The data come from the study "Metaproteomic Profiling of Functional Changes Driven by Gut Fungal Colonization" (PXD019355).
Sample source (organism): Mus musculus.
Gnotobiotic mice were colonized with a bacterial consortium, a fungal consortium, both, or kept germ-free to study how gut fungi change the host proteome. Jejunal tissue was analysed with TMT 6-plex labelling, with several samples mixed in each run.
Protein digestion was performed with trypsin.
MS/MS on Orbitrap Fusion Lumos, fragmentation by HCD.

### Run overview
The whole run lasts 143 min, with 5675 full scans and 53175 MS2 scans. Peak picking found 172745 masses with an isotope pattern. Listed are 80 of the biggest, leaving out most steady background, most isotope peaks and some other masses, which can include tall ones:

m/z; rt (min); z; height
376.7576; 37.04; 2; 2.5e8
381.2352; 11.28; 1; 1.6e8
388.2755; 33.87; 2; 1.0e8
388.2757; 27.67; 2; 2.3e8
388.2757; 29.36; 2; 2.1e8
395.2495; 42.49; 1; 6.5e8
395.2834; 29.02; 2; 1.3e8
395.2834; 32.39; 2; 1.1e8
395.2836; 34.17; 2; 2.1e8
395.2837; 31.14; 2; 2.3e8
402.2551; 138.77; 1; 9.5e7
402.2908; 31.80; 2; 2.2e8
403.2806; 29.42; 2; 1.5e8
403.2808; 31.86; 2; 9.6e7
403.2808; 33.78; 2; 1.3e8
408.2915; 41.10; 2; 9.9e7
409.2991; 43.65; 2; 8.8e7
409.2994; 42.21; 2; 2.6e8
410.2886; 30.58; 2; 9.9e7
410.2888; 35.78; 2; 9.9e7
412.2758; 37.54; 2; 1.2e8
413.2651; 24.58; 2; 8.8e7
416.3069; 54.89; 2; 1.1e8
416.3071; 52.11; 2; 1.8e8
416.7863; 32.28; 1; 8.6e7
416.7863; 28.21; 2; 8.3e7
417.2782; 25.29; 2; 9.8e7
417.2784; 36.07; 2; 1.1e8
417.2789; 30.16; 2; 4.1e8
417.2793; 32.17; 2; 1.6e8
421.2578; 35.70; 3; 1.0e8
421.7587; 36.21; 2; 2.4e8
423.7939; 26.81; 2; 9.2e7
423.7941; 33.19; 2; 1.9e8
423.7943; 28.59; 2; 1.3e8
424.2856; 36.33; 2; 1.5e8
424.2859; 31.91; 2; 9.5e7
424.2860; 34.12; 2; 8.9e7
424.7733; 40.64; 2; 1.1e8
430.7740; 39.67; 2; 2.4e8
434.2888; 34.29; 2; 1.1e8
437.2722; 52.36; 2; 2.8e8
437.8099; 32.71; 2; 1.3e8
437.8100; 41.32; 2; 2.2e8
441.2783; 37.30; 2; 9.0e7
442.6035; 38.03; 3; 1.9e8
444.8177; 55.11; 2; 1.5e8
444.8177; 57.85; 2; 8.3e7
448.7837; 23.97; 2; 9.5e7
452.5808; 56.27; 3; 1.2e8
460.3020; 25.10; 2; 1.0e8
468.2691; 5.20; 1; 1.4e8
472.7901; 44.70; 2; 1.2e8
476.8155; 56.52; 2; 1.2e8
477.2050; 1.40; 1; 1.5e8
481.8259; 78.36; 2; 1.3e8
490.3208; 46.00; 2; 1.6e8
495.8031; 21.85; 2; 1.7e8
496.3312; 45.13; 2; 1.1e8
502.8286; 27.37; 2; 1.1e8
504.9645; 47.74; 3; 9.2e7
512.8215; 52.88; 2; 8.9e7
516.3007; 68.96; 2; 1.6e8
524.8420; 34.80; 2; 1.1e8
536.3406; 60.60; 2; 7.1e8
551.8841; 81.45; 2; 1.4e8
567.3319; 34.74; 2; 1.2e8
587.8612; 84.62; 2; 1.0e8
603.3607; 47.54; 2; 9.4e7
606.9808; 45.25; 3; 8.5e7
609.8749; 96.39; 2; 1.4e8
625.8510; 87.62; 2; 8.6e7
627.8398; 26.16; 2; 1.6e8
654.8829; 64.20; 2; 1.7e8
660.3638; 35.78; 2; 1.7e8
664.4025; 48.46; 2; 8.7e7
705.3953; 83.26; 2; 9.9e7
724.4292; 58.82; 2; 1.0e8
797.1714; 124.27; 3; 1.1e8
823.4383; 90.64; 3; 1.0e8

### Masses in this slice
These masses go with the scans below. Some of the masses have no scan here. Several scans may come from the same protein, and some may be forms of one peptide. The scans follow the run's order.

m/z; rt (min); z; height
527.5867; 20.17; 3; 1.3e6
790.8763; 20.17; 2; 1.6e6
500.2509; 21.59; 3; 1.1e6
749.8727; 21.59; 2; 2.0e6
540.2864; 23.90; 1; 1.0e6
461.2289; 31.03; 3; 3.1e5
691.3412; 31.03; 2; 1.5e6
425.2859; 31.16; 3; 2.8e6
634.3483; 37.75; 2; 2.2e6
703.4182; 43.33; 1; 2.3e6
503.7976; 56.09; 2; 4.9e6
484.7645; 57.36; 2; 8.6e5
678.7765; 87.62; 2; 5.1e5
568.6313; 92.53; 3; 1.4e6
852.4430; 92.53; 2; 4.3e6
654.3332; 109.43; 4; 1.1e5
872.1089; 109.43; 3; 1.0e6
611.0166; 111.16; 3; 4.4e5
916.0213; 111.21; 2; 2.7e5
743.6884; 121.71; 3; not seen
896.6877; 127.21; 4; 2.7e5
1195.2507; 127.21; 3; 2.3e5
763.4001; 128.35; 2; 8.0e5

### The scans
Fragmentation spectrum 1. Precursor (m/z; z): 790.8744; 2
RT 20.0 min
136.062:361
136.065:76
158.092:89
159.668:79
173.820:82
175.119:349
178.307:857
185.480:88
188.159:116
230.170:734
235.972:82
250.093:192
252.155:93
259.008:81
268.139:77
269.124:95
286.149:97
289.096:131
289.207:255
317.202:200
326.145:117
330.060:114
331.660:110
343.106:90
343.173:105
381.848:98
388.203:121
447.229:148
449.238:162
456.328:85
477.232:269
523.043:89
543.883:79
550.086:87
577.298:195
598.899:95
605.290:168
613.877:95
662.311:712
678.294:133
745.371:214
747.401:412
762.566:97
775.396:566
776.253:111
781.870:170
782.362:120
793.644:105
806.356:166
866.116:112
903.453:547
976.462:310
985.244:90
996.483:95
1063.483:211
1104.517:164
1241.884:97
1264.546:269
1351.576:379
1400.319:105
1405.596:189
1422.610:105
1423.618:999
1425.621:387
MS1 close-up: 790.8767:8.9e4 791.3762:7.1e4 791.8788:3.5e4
Marked peaks: 175.119 is y1 | 447.229 is y4 | 678.294 is y6 | 806.356 is y7 | 976.462 is y9 | 1104.517 is y10 | 1264.546 is y11 | 317.202 is b1 | 477.232 is b2 | 605.290 is b3 | 662.311 is b4 | 775.396 is b5 | 903.453 is b6 | 1063.483 is b7 | 158.092 is y1-NH3 | 286.149 is y2-NH3 | 343.173 is y3-NH3 | 289.207 is a1 | 449.238 is a2 | 577.298 is a3 | 747.401 is a5 | 781.870 is parent-H2O^2 | 782.362 is parent-NH3^2 | 289.096 is int. C(cam)Q | 230.170 is intact tag
Match: (tmt)-SC(cam)QGIQC(cam)ASGQR
Reliability: confident, 99%
From: Mucin-2 (Fcgbp, E9Q9C6)

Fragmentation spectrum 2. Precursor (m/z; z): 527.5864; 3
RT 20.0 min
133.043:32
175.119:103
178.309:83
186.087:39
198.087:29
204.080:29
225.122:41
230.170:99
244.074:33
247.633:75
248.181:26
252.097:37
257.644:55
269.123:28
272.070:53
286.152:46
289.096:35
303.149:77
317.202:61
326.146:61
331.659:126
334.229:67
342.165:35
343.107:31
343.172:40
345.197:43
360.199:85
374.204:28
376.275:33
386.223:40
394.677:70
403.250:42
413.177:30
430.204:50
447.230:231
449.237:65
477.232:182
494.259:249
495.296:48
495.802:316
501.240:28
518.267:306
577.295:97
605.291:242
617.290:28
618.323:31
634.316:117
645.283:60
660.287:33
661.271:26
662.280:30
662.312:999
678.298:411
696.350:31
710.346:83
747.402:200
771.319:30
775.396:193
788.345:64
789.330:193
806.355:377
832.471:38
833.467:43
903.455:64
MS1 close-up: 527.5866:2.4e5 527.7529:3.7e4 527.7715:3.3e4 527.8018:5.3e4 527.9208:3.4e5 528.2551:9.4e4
Same neutral mass as scan 1, in a different charge state and at about the same time. Shared peaks include that scan's b3, b4, b5, b6, y1, y4, y6 and y7.
Marked peaks: 175.119 is y1 | 360.199 is y3 | 447.230 is y4 | 518.267 is y5 | 678.298 is y6 | 806.355 is y7 | 317.202 is b1 | 477.232 is b2 | 605.291 is b3 | 662.312 is b4 | 775.396 is b5 | 903.455 is b6 | 286.152 is y2-NH3 | 343.172 is y3-NH3 | 430.204 is y4-NH3 | 501.240 is y5-NH3 | 660.287 is y6-H2O | 661.271 is y6-NH3 | 788.345 is y7-H2O | 789.330 is y7-NH3 | 394.677 is y7-H2O^2 | 645.283 is b4-NH3 | 449.237 is a2 | 577.295 is a3 | 634.316 is a4 | 747.402 is a5 | 186.087 is int. QG | 289.096 is int. C(cam)Q | 133.043 is imm C(cam) | 230.170 is intact tag
Match: (tmt)-SC(cam)QGIQC(cam)ASGQR
Reliability: confident, 99%
From: Mucin-2 (Fcgbp, E9Q9C6)

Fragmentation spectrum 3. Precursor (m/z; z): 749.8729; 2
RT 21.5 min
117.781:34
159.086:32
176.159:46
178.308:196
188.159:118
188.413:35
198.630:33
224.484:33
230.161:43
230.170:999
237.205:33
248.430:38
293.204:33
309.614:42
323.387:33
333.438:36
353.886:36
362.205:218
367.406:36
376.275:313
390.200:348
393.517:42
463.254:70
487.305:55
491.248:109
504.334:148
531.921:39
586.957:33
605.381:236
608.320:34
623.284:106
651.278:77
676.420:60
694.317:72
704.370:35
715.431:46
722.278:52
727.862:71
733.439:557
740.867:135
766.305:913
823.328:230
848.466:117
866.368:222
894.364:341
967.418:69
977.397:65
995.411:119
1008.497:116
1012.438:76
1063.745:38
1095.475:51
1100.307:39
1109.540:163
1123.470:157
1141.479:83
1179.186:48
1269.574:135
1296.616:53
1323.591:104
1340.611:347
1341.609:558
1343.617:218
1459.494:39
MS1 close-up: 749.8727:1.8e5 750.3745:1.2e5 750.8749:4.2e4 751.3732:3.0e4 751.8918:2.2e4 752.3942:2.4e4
Marked peaks: 376.275 is y1 | 504.334 is y2 | 605.381 is y3 | 676.420 is y4 | 733.439 is y5 | 848.466 is y6 | 1008.497 is y7 | 1109.540 is y8 | 390.200 is b1 | 491.248 is b2 | 651.278 is b3 | 766.305 is b4 | 823.328 is b5 | 894.364 is b6 | 995.411 is b7 | 1123.470 is b8 | 487.305 is y2-NH3 | 715.431 is y5-H2O | 977.397 is b7-H2O | 362.205 is a1 | 463.254 is a2 | 623.284 is a3 | 866.368 is a6 | 967.418 is a7 | 1095.475 is a8 | 740.867 is parent-H2O^2 | 230.170 is intact tag
Match: (tmt)-C(cam)TC(cam)DGATQK(tmt)
Reliability: confident, 99%
From: Mucin-2 (Fcgbp, E9Q9C6)

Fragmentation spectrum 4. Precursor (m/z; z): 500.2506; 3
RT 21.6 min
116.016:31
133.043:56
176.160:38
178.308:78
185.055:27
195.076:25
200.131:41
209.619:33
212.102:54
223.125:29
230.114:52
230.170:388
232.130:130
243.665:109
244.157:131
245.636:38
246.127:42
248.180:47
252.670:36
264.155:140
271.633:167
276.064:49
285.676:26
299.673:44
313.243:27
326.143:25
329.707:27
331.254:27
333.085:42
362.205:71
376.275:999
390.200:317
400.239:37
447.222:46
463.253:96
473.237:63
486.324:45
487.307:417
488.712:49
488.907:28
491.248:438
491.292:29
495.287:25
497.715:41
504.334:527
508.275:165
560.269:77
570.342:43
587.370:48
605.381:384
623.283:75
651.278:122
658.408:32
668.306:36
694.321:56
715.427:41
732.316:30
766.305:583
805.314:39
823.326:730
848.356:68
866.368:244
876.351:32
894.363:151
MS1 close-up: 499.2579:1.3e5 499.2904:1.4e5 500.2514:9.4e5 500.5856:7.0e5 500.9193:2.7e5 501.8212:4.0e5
The same neutral mass as scan 3, in a different charge state and at about the same time. Shared peaks include scan 3's b2, b3, b4, b5, b6, y1, y2 and y3.
Marked peaks: 376.275 is y1 | 504.334 is y2 | 252.670 is y2^2 | 605.381 is y3 | 390.200 is b1 | 491.248 is b2 | 651.278 is b3 | 766.305 is b4 | 823.326 is b5 | 894.363 is b6 | 486.324 is y2-H2O | 487.307 is y2-NH3 | 244.157 is y2-NH3^2 | 587.370 is y3-H2O | 658.408 is y4-H2O | 329.707 is y4-H2O^2 | 715.427 is y5-H2O | 473.237 is b2-H2O | 805.314 is b5-H2O | 876.351 is b6-H2O | 362.205 is a1 | 463.253 is a2 | 623.283 is a3 | 866.368 is a6 | 212.102 is int. TQ-H2O | 230.114 is int. TQ | 276.064 is int. C(cam)D | 333.085 is int. C(cam)DG | 133.043 is imm C(cam) | 230.170 is intact tag
Match: (tmt)-C(cam)TC(cam)DGATQK(tmt)
Reliability: confident, 99%
From: Mucin-2 (Fcgbp, E9Q9C6)

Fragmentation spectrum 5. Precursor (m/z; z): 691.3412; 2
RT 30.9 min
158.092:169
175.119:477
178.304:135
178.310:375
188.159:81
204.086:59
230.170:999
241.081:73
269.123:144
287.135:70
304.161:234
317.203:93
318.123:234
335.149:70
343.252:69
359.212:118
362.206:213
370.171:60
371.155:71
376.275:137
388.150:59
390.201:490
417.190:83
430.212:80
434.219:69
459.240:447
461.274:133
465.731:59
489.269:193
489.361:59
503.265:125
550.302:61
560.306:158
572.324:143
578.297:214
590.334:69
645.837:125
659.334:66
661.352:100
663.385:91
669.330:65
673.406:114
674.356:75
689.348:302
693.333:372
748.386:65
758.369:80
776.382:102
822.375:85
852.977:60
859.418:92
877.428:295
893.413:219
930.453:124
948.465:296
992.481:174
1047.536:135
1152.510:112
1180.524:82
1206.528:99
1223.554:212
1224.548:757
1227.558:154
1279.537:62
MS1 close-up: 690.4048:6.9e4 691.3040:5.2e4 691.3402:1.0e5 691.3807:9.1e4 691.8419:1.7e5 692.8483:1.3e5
Marked peaks: 175.119 is y1 | 335.149 is y2 | 434.219 is y3 | 693.333 is y6 | 822.375 is y7 | 893.413 is y8 | 992.481 is y9 | 390.201 is b1 | 489.269 is b2 | 560.306 is b3 | 689.348 is b4 | 776.382 is b5 | 877.428 is b6 | 948.465 is b7 | 1047.536 is b8 | 158.092 is y1-NH3 | 318.123 is y2-NH3 | 417.190 is y3-NH3 | 758.369 is b5-H2O | 859.418 is b6-H2O | 930.453 is b7-H2O | 362.206 is a1 | 461.274 is a2 | 661.352 is a4 | 748.386 is a5 | 230.170 is intact tag
Match: (tmt)-C(cam)VAESTAVC(cam)R
Reliability: confident, 99%
From: Mucin-2 (Fcgbp, E9Q9C6)

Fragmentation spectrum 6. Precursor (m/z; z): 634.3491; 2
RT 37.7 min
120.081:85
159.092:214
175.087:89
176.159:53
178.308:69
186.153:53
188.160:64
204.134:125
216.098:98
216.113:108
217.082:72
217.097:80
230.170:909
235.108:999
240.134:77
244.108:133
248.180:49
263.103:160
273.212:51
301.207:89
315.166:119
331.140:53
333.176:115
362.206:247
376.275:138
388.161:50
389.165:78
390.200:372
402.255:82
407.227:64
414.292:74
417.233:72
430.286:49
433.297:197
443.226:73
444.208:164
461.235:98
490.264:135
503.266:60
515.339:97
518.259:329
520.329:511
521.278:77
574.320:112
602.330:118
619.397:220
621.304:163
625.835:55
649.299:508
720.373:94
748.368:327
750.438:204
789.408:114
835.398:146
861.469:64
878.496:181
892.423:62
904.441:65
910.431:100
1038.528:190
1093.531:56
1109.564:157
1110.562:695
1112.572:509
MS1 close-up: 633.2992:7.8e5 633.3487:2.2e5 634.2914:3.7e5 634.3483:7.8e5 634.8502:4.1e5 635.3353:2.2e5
Marked peaks: 376.275 is y1 | 433.297 is y2 | 520.329 is y3 | 619.397 is y4 | 750.438 is y5 | 878.496 is y6 | 390.200 is b1 | 518.259 is b2 | 649.299 is b3 | 748.368 is b4 | 835.398 is b5 | 892.423 is b6 | 861.469 is y6-NH3 | 362.206 is a1 | 490.264 is a2 | 621.304 is a3 | 720.373 is a4 | 625.835 is parent-NH3^2 | 230.170 is intact tag
Match: (tmt)-C(cam)QMVSGK(tmt)
Reliability: confident, 99%
From: Mucin-2 (Fcgbp, E9Q9C6)

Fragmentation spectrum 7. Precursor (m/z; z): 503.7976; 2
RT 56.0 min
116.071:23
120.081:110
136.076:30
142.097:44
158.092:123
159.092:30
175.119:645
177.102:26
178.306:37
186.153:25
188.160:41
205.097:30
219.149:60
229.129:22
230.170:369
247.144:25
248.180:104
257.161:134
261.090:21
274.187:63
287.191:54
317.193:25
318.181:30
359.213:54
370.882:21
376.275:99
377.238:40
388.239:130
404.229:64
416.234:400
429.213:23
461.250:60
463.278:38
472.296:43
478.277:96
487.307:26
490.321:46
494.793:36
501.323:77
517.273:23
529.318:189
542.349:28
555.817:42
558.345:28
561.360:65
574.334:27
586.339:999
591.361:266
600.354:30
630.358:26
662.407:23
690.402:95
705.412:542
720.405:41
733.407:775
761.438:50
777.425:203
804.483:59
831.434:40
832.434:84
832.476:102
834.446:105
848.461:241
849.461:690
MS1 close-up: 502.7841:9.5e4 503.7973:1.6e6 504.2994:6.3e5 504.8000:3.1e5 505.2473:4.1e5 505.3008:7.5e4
Marked peaks: 175.119 is y1 | 274.187 is y2 | 478.277 is y4 | 591.361 is y5 | 720.405 is y6 | 287.191 is b1 | 416.234 is b2 | 529.318 is b3 | 586.339 is b4 | 733.407 is b5 | 832.476 is b6 | 158.092 is y1-NH3 | 257.161 is y2-NH3 | 404.229 is y3-NH3 | 461.250 is y4-NH3 | 574.334 is y5-NH3 | 388.239 is a2 | 501.323 is a3 | 558.345 is a4 | 705.412 is a5 | 804.483 is a6 | 494.793 is parent-H2O^2 | 177.102 is int. GF-CO | 205.097 is int. GF | 219.149 is int. FV-CO | 247.144 is int. FV | 318.181 is int. IGF | 120.081 is imm F | 230.170 is intact tag
Match: (tmt)-GEIGFVR
Reliability: confident, 99%
From: Mucin-2 (Fcgbp, E9Q9C6)

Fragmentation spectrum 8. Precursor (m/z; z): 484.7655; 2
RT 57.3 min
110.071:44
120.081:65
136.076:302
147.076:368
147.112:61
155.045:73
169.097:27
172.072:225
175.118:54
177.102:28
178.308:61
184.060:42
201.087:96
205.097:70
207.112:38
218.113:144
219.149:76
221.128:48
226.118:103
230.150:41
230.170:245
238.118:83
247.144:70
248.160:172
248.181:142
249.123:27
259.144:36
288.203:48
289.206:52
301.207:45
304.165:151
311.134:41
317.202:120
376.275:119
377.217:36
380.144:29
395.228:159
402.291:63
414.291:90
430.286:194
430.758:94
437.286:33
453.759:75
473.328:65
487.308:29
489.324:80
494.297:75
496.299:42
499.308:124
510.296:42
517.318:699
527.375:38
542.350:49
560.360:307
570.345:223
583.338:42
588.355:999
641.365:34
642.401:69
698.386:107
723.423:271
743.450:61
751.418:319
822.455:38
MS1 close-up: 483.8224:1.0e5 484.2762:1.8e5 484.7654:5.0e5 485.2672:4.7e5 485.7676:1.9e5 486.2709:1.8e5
Marked peaks: 147.076 is y1 | 218.113 is y2 | 317.202 is b1 | 430.286 is b2 | 517.318 is b3 | 588.355 is b4 | 751.418 is b5 | 822.455 is b6 | 201.087 is y2-NH3 | 499.308 is b3-H2O | 570.345 is b4-H2O | 289.206 is a1 | 402.291 is a2 | 489.324 is a3 | 560.360 is a4 | 723.423 is a5 | 136.076 is imm Y | 230.170 is intact tag
Match: (tmt)-SLSAYAQ
Reliability: confident, 98%
From: Mucin-2 (Fcgbp, E9Q9C6)

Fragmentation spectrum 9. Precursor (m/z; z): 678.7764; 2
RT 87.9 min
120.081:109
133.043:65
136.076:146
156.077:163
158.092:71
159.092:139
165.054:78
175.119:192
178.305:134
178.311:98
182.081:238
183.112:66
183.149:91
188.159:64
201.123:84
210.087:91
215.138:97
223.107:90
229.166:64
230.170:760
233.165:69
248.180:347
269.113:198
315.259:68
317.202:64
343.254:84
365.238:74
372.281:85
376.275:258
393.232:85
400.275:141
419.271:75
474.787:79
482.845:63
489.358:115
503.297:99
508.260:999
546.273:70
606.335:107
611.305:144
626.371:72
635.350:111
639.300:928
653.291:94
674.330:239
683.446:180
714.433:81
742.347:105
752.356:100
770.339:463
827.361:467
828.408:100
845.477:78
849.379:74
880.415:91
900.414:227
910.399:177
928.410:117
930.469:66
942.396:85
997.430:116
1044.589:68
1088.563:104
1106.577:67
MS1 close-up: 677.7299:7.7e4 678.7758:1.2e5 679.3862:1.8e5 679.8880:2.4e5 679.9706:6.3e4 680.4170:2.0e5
Marked peaks: 182.081 is y1 | 269.113 is y2 | 393.232 is b1 | 508.260 is b2 | 639.300 is b3 | 770.339 is b4 | 827.361 is b5 | 928.410 is b6 | 910.399 is b6-H2O | 365.238 is a1 | 611.305 is a3 | 742.347 is a4 | 900.414 is a6 | 133.043 is imm C(cam) | 136.076 is imm Y | 230.170 is intact tag
Match: (tmt)-YDMMGTC(cam)SY
Reliability: confident, 99%
From: Mucin-2 (Fcgbp, E9Q9C6)

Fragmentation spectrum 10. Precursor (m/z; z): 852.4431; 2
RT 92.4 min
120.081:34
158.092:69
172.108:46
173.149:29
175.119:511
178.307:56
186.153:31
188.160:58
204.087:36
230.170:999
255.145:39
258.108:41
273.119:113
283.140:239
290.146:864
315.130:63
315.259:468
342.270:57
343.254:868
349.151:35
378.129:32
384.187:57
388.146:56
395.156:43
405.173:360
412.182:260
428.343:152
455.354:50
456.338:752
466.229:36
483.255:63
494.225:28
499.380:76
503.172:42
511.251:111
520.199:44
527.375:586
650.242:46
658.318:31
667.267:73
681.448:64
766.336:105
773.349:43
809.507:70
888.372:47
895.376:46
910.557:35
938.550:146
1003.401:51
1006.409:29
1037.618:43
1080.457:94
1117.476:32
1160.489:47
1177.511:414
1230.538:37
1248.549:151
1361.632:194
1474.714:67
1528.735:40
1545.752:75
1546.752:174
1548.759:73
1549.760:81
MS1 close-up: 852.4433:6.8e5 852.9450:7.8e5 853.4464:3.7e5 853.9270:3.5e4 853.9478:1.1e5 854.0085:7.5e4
Marked peaks: 175.119 is y1 | 290.146 is y2 | 405.173 is y3 | 520.199 is y4 | 667.267 is y5 | 766.336 is y6 | 895.376 is y7 | 1080.457 is y9 | 1177.511 is y10 | 1248.549 is y11 | 1361.632 is y12 | 343.254 is b1 | 456.338 is b2 | 527.375 is b3 | 681.448 is b5 | 809.507 is b6 | 938.550 is b7 | 1037.618 is b8 | 158.092 is y1-NH3 | 273.119 is y2-NH3 | 388.146 is y3-NH3 | 503.172 is y4-NH3 | 650.242 is y5-NH3 | 1006.409 is y8-NH3 | 1160.489 is y10-NH3 | 1230.538 is y11-H2O | 315.259 is a1 | 428.343 is a2 | 499.380 is a3 | 910.557 is a7 | 258.108 is int. QE | 283.140 is int. PGQ | 315.130 is int. GQE | 378.129 is int. FDD | 412.182 is int. PGQE | 511.251 is int. PGQEV | 658.318 is int. PGQEVF | 120.081 is imm F | 230.170 is intact tag
Match: (tmt)-LLAPGQEVFDDDR
Reliability: confident, 99%
From: Mucin-2 (Fcgbp, E9Q9C6)

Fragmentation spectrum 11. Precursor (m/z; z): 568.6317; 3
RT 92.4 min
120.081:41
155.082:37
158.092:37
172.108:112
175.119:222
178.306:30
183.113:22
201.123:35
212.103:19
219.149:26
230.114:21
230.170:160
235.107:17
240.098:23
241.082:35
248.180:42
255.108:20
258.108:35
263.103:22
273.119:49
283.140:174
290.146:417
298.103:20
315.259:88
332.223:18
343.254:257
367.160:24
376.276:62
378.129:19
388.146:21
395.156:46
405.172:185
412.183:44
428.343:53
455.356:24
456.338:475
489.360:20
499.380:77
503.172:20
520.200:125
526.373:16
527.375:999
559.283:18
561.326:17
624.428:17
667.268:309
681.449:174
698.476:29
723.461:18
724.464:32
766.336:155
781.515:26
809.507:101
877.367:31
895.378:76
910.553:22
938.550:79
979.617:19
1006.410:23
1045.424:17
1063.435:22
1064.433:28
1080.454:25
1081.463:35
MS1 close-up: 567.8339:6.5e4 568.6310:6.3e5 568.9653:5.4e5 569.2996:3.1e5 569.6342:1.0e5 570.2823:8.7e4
Same neutral mass as scan 10, at another charge and at about the same time. Recurring here: scan 10's y1, y2, y3, y4, y5, y6, y7 and y9.
Marked peaks: 175.119 is y1 | 290.146 is y2 | 405.172 is y3 | 520.200 is y4 | 667.268 is y5 | 766.336 is y6 | 895.378 is y7 | 1080.454 is y9 | 343.254 is b1 | 456.338 is b2 | 527.375 is b3 | 624.428 is b4 | 681.449 is b5 | 809.507 is b6 | 938.550 is b7 | 158.092 is y1-NH3 | 273.119 is y2-NH3 | 388.146 is y3-NH3 | 503.172 is y4-NH3 | 877.367 is y7-H2O | 1006.410 is y8-NH3 | 1063.435 is y9-NH3 | 315.259 is a1 | 428.343 is a2 | 499.380 is a3 | 781.515 is a6 | 910.553 is a7 | 155.082 is int. PG | 230.114 is int. QE-CO | 235.107 is int. FD-CO | 240.098 is int. QE-H2O | 258.108 is int. QE | 263.103 is int. FD | 283.140 is int. PGQ | 378.129 is int. FDD | 412.183 is int. PGQE | 120.081 is imm F | 230.170 is intact tag | 1064.433 is y9-NH3 M+1
Match: (tmt)-LLAPGQEVFDDDR
Reliability: confident, 99%
From: Mucin-2 (Fcgbp, E9Q9C6)

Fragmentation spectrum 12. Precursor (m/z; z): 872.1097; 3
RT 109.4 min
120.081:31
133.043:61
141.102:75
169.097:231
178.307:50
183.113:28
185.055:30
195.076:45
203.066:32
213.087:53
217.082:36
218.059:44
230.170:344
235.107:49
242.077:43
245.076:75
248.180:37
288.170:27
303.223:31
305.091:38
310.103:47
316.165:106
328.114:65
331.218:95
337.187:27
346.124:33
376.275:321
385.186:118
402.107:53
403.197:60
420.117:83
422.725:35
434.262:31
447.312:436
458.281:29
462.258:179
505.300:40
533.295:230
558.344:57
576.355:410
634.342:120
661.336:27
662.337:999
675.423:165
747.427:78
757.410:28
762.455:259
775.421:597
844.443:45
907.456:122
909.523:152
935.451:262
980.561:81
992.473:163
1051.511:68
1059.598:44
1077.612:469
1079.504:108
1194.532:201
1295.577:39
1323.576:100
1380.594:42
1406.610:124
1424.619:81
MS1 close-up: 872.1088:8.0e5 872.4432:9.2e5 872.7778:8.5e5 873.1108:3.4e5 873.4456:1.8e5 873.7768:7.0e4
Marked peaks: 376.275 is y1 | 447.312 is y2 | 576.355 is y3 | 675.423 is y4 | 762.455 is y5 | 909.523 is y6 | 980.561 is y7 | 1077.612 is y8 | 331.218 is b1 | 462.258 is b2 | 533.295 is b3 | 662.337 is b4 | 775.421 is b5 | 935.451 is b6 | 992.473 is b7 | 1079.504 is b8 | 1194.532 is b9 | 1323.576 is b10 | 1424.619 is b11 | 558.344 is y3-H2O | 1059.598 is y8-H2O | 757.410 is b5-H2O | 1406.610 is b11-H2O | 303.223 is a1 | 434.262 is a2 | 505.300 is a3 | 634.342 is a4 | 747.427 is a5 | 907.456 is a6 | 1051.511 is a8 | 1295.577 is a10 | 141.102 is int. PA-CO | 169.097 is int. PA | 185.055 is int. SD-H2O | 203.066 is int. SD | 217.082 is int. DE-CO | 218.059 is int. C(cam)G | 235.107 is int. FS | 245.076 is int. DE | 305.091 is int. C(cam)GS | 316.165 is int. PAF | 328.114 is int. DET-H2O | 346.124 is int. DET | 403.197 is int. PAFS | 420.117 is int. C(cam)GSD | 120.081 is imm F | 133.043 is imm C(cam) | 230.170 is intact tag
Match: (tmt)-TMAELC(cam)GSDETLPAFSVEAK(tmt)
Reliability: confident, 99%
From: Mucin-2 (Fcgbp, E9Q9C6)

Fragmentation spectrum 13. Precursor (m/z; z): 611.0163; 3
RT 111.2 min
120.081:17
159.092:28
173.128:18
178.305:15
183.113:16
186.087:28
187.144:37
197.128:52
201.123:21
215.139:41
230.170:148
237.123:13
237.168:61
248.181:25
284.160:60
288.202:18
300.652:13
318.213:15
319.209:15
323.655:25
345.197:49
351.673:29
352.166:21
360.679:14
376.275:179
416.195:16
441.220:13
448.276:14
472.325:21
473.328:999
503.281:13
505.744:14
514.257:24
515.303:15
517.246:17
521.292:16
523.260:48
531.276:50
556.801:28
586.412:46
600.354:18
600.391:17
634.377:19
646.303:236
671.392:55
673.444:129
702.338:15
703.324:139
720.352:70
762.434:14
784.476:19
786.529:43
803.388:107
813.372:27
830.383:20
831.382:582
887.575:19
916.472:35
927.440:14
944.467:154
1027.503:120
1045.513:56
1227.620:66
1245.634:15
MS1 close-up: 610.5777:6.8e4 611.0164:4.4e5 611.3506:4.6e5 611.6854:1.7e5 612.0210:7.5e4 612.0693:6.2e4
Marked peaks: 376.275 is y1 | 473.328 is y2 | 237.168 is y2^2 | 586.412 is y3 | 673.444 is y4 | 786.529 is y5 | 887.575 is y6 | 345.197 is b1 | 531.276 is b2 | 646.303 is b3 | 703.324 is b4 | 831.382 is b5 | 944.467 is b6 | 1045.513 is b7 | 1245.634 is b9 | 813.372 is b5-H2O | 927.440 is b6-NH3 | 1027.503 is b7-H2O | 1227.620 is b9-H2O | 503.281 is a2 | 803.388 is a5 | 916.472 is a6 | 173.128 is int. LS-CO | 183.113 is int. LS-H2O | 186.087 is int. GQ | 187.144 is int. LT-CO | 197.128 is int. LT-H2O | 201.123 is int. LS | 215.139 is int. LT | 159.092 is imm W | 230.170 is intact tag
Match: (tmt)-DWDGQLTLSLPK(tmt)
Reliability: confident, 99%
From: Mucin-2 (Fcgbp, E9Q9C6)

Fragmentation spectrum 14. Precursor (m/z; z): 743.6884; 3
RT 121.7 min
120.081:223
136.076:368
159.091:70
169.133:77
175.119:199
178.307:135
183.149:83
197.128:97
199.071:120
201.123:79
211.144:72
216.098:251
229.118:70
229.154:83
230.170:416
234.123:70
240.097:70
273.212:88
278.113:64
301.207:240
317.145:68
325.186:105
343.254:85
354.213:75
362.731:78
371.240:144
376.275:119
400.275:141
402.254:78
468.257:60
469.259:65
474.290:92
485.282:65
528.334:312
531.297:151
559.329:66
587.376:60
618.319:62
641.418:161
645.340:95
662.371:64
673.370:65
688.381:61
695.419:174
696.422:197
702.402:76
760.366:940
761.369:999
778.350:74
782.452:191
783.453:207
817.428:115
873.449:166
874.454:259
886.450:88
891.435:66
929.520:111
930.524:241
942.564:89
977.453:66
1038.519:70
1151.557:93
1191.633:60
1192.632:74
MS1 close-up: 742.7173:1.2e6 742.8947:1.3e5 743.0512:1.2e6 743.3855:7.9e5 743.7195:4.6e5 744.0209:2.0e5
Marked peaks: 175.119 is y1 | 618.319 is y6 | 778.350 is y7 | 891.435 is y8 | 474.290 is b2 | 587.376 is b3 | 702.402 is b4 | 817.428 is b5 | 977.453 is b6 | 120.081 is imm F | 230.170 is intact tag
Match: (tmt)-PFLDDC(cam)VFDLC(cam)VTGGER
Reliability: probable, 90%
From: Mucin-2 (Fcgbp, E9Q9C6)

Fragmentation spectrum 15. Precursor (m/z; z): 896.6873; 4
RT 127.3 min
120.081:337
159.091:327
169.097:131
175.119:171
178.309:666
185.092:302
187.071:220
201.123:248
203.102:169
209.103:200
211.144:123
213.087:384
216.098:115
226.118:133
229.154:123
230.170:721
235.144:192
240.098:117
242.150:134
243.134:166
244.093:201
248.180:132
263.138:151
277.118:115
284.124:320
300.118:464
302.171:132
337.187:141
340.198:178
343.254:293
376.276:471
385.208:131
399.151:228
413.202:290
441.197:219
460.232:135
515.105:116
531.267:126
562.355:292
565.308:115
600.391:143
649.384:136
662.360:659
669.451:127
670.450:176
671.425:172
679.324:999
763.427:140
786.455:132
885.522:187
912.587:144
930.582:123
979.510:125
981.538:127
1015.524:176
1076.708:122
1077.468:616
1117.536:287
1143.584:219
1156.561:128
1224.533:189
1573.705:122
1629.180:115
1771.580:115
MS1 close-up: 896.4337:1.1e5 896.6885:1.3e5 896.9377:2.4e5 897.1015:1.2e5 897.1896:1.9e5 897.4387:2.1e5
Marked peaks: 376.276 is y1 | 562.355 is y2 | 649.384 is y3 | 763.427 is y4 | 981.538 is y6 | 679.324 is b4 | 1077.468 is b8 | 1224.533 is b9 | 284.124 is int. DPA | 399.151 is int. DPAD | 441.197 is int. PDLD | 120.081 is imm F | 159.091 is imm W | 230.170 is intact tag
Match: (tmt)-YNGDPADDFLTPDLDQAPDALEFANSWK(tmt)
Reliability: probable, 90%
From: Mucin-2 (Fcgbp, E9Q9C6)

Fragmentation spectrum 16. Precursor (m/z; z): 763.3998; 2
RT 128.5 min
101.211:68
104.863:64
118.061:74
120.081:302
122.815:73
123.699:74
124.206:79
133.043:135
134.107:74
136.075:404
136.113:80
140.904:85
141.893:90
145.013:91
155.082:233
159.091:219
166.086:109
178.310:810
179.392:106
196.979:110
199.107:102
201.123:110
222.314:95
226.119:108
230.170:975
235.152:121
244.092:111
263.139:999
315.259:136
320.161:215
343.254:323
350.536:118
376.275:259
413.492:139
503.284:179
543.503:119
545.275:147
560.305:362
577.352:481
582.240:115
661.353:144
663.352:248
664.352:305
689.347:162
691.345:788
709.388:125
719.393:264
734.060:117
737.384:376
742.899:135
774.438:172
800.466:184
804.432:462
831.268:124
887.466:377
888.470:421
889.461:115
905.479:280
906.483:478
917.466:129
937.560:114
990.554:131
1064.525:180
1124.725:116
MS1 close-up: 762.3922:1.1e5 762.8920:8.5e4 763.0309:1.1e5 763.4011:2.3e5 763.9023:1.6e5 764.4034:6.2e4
Marked peaks: 166.086 is y1 | 263.139 is y2 | 320.161 is y3 | 343.254 is b1 | 503.284 is b2 | 560.305 is b3 | 691.345 is b4 | 804.432 is b5 | 905.479 is b6 | 887.466 is b6-H2O | 315.259 is a1 | 663.352 is a4 | 120.081 is imm F | 133.043 is imm C(cam) | 230.170 is intact tag | 888.470 is b6-H2O M+1
Match: (tmt)-LC(cam)GMLTLSTGPF
Reliability: confident, 99%
From: Mucin-2 (Fcgbp, E9Q9C6)

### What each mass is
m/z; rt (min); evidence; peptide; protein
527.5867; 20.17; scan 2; (tmt)-SC(cam)QGIQC(cam)ASGQR; Fcgbp
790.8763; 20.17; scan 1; (tmt)-SC(cam)QGIQC(cam)ASGQR; Fcgbp
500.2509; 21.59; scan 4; (tmt)-C(cam)TC(cam)DGATQK(tmt); Fcgbp
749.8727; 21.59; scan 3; (tmt)-C(cam)TC(cam)DGATQK(tmt); Fcgbp
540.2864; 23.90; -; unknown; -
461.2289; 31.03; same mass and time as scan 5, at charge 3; (tmt)-C(cam)VAESTAVC(cam)R; Fcgbp
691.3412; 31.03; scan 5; (tmt)-C(cam)VAESTAVC(cam)R; Fcgbp
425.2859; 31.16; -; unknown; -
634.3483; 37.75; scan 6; (tmt)-C(cam)QMVSGK(tmt); Fcgbp
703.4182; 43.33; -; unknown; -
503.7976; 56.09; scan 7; (tmt)-GEIGFVR; Fcgbp
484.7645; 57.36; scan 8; (tmt)-SLSAYAQ; Fcgbp
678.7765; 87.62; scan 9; (tmt)-YDMMGTC(cam)SY; Fcgbp
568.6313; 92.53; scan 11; (tmt)-LLAPGQEVFDDDR; Fcgbp
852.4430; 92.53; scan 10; (tmt)-LLAPGQEVFDDDR; Fcgbp
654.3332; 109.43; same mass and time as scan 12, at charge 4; (tmt)-TMAELC(cam)GSDETLPAFSVEAK(tmt); Fcgbp
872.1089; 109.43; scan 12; (tmt)-TMAELC(cam)GSDETLPAFSVEAK(tmt); Fcgbp
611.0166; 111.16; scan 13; (tmt)-DWDGQLTLSLPK(tmt); Fcgbp
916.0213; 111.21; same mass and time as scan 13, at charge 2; (tmt)-DWDGQLTLSLPK(tmt); Fcgbp
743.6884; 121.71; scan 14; (tmt)-PFLDDC(cam)VFDLC(cam)VTGGER; Fcgbp
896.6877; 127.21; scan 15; (tmt)-YNGDPADDFLTPDLDQAPDALEFANSWK(tmt); Fcgbp
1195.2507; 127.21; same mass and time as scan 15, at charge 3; (tmt)-YNGDPADDFLTPDLDQAPDALEFANSWK(tmt); Fcgbp
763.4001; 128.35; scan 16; (tmt)-LC(cam)GMLTLSTGPF; Fcgbp

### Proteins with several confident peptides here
- Scans 1, 2, 3, 4, 5, 6, 7, 8, 9, 10, 11, 12, 13, 14, 15 and 16: 13 peptides of Mucin-2 (Fcgbp, E9Q9C6). These scans cover residues 27-45, 48-57, 72-100, 129-135, 174-185, 198-225, 257-268, 279-295, 301-307, 391-403 and 408-416 of its 2583 residues.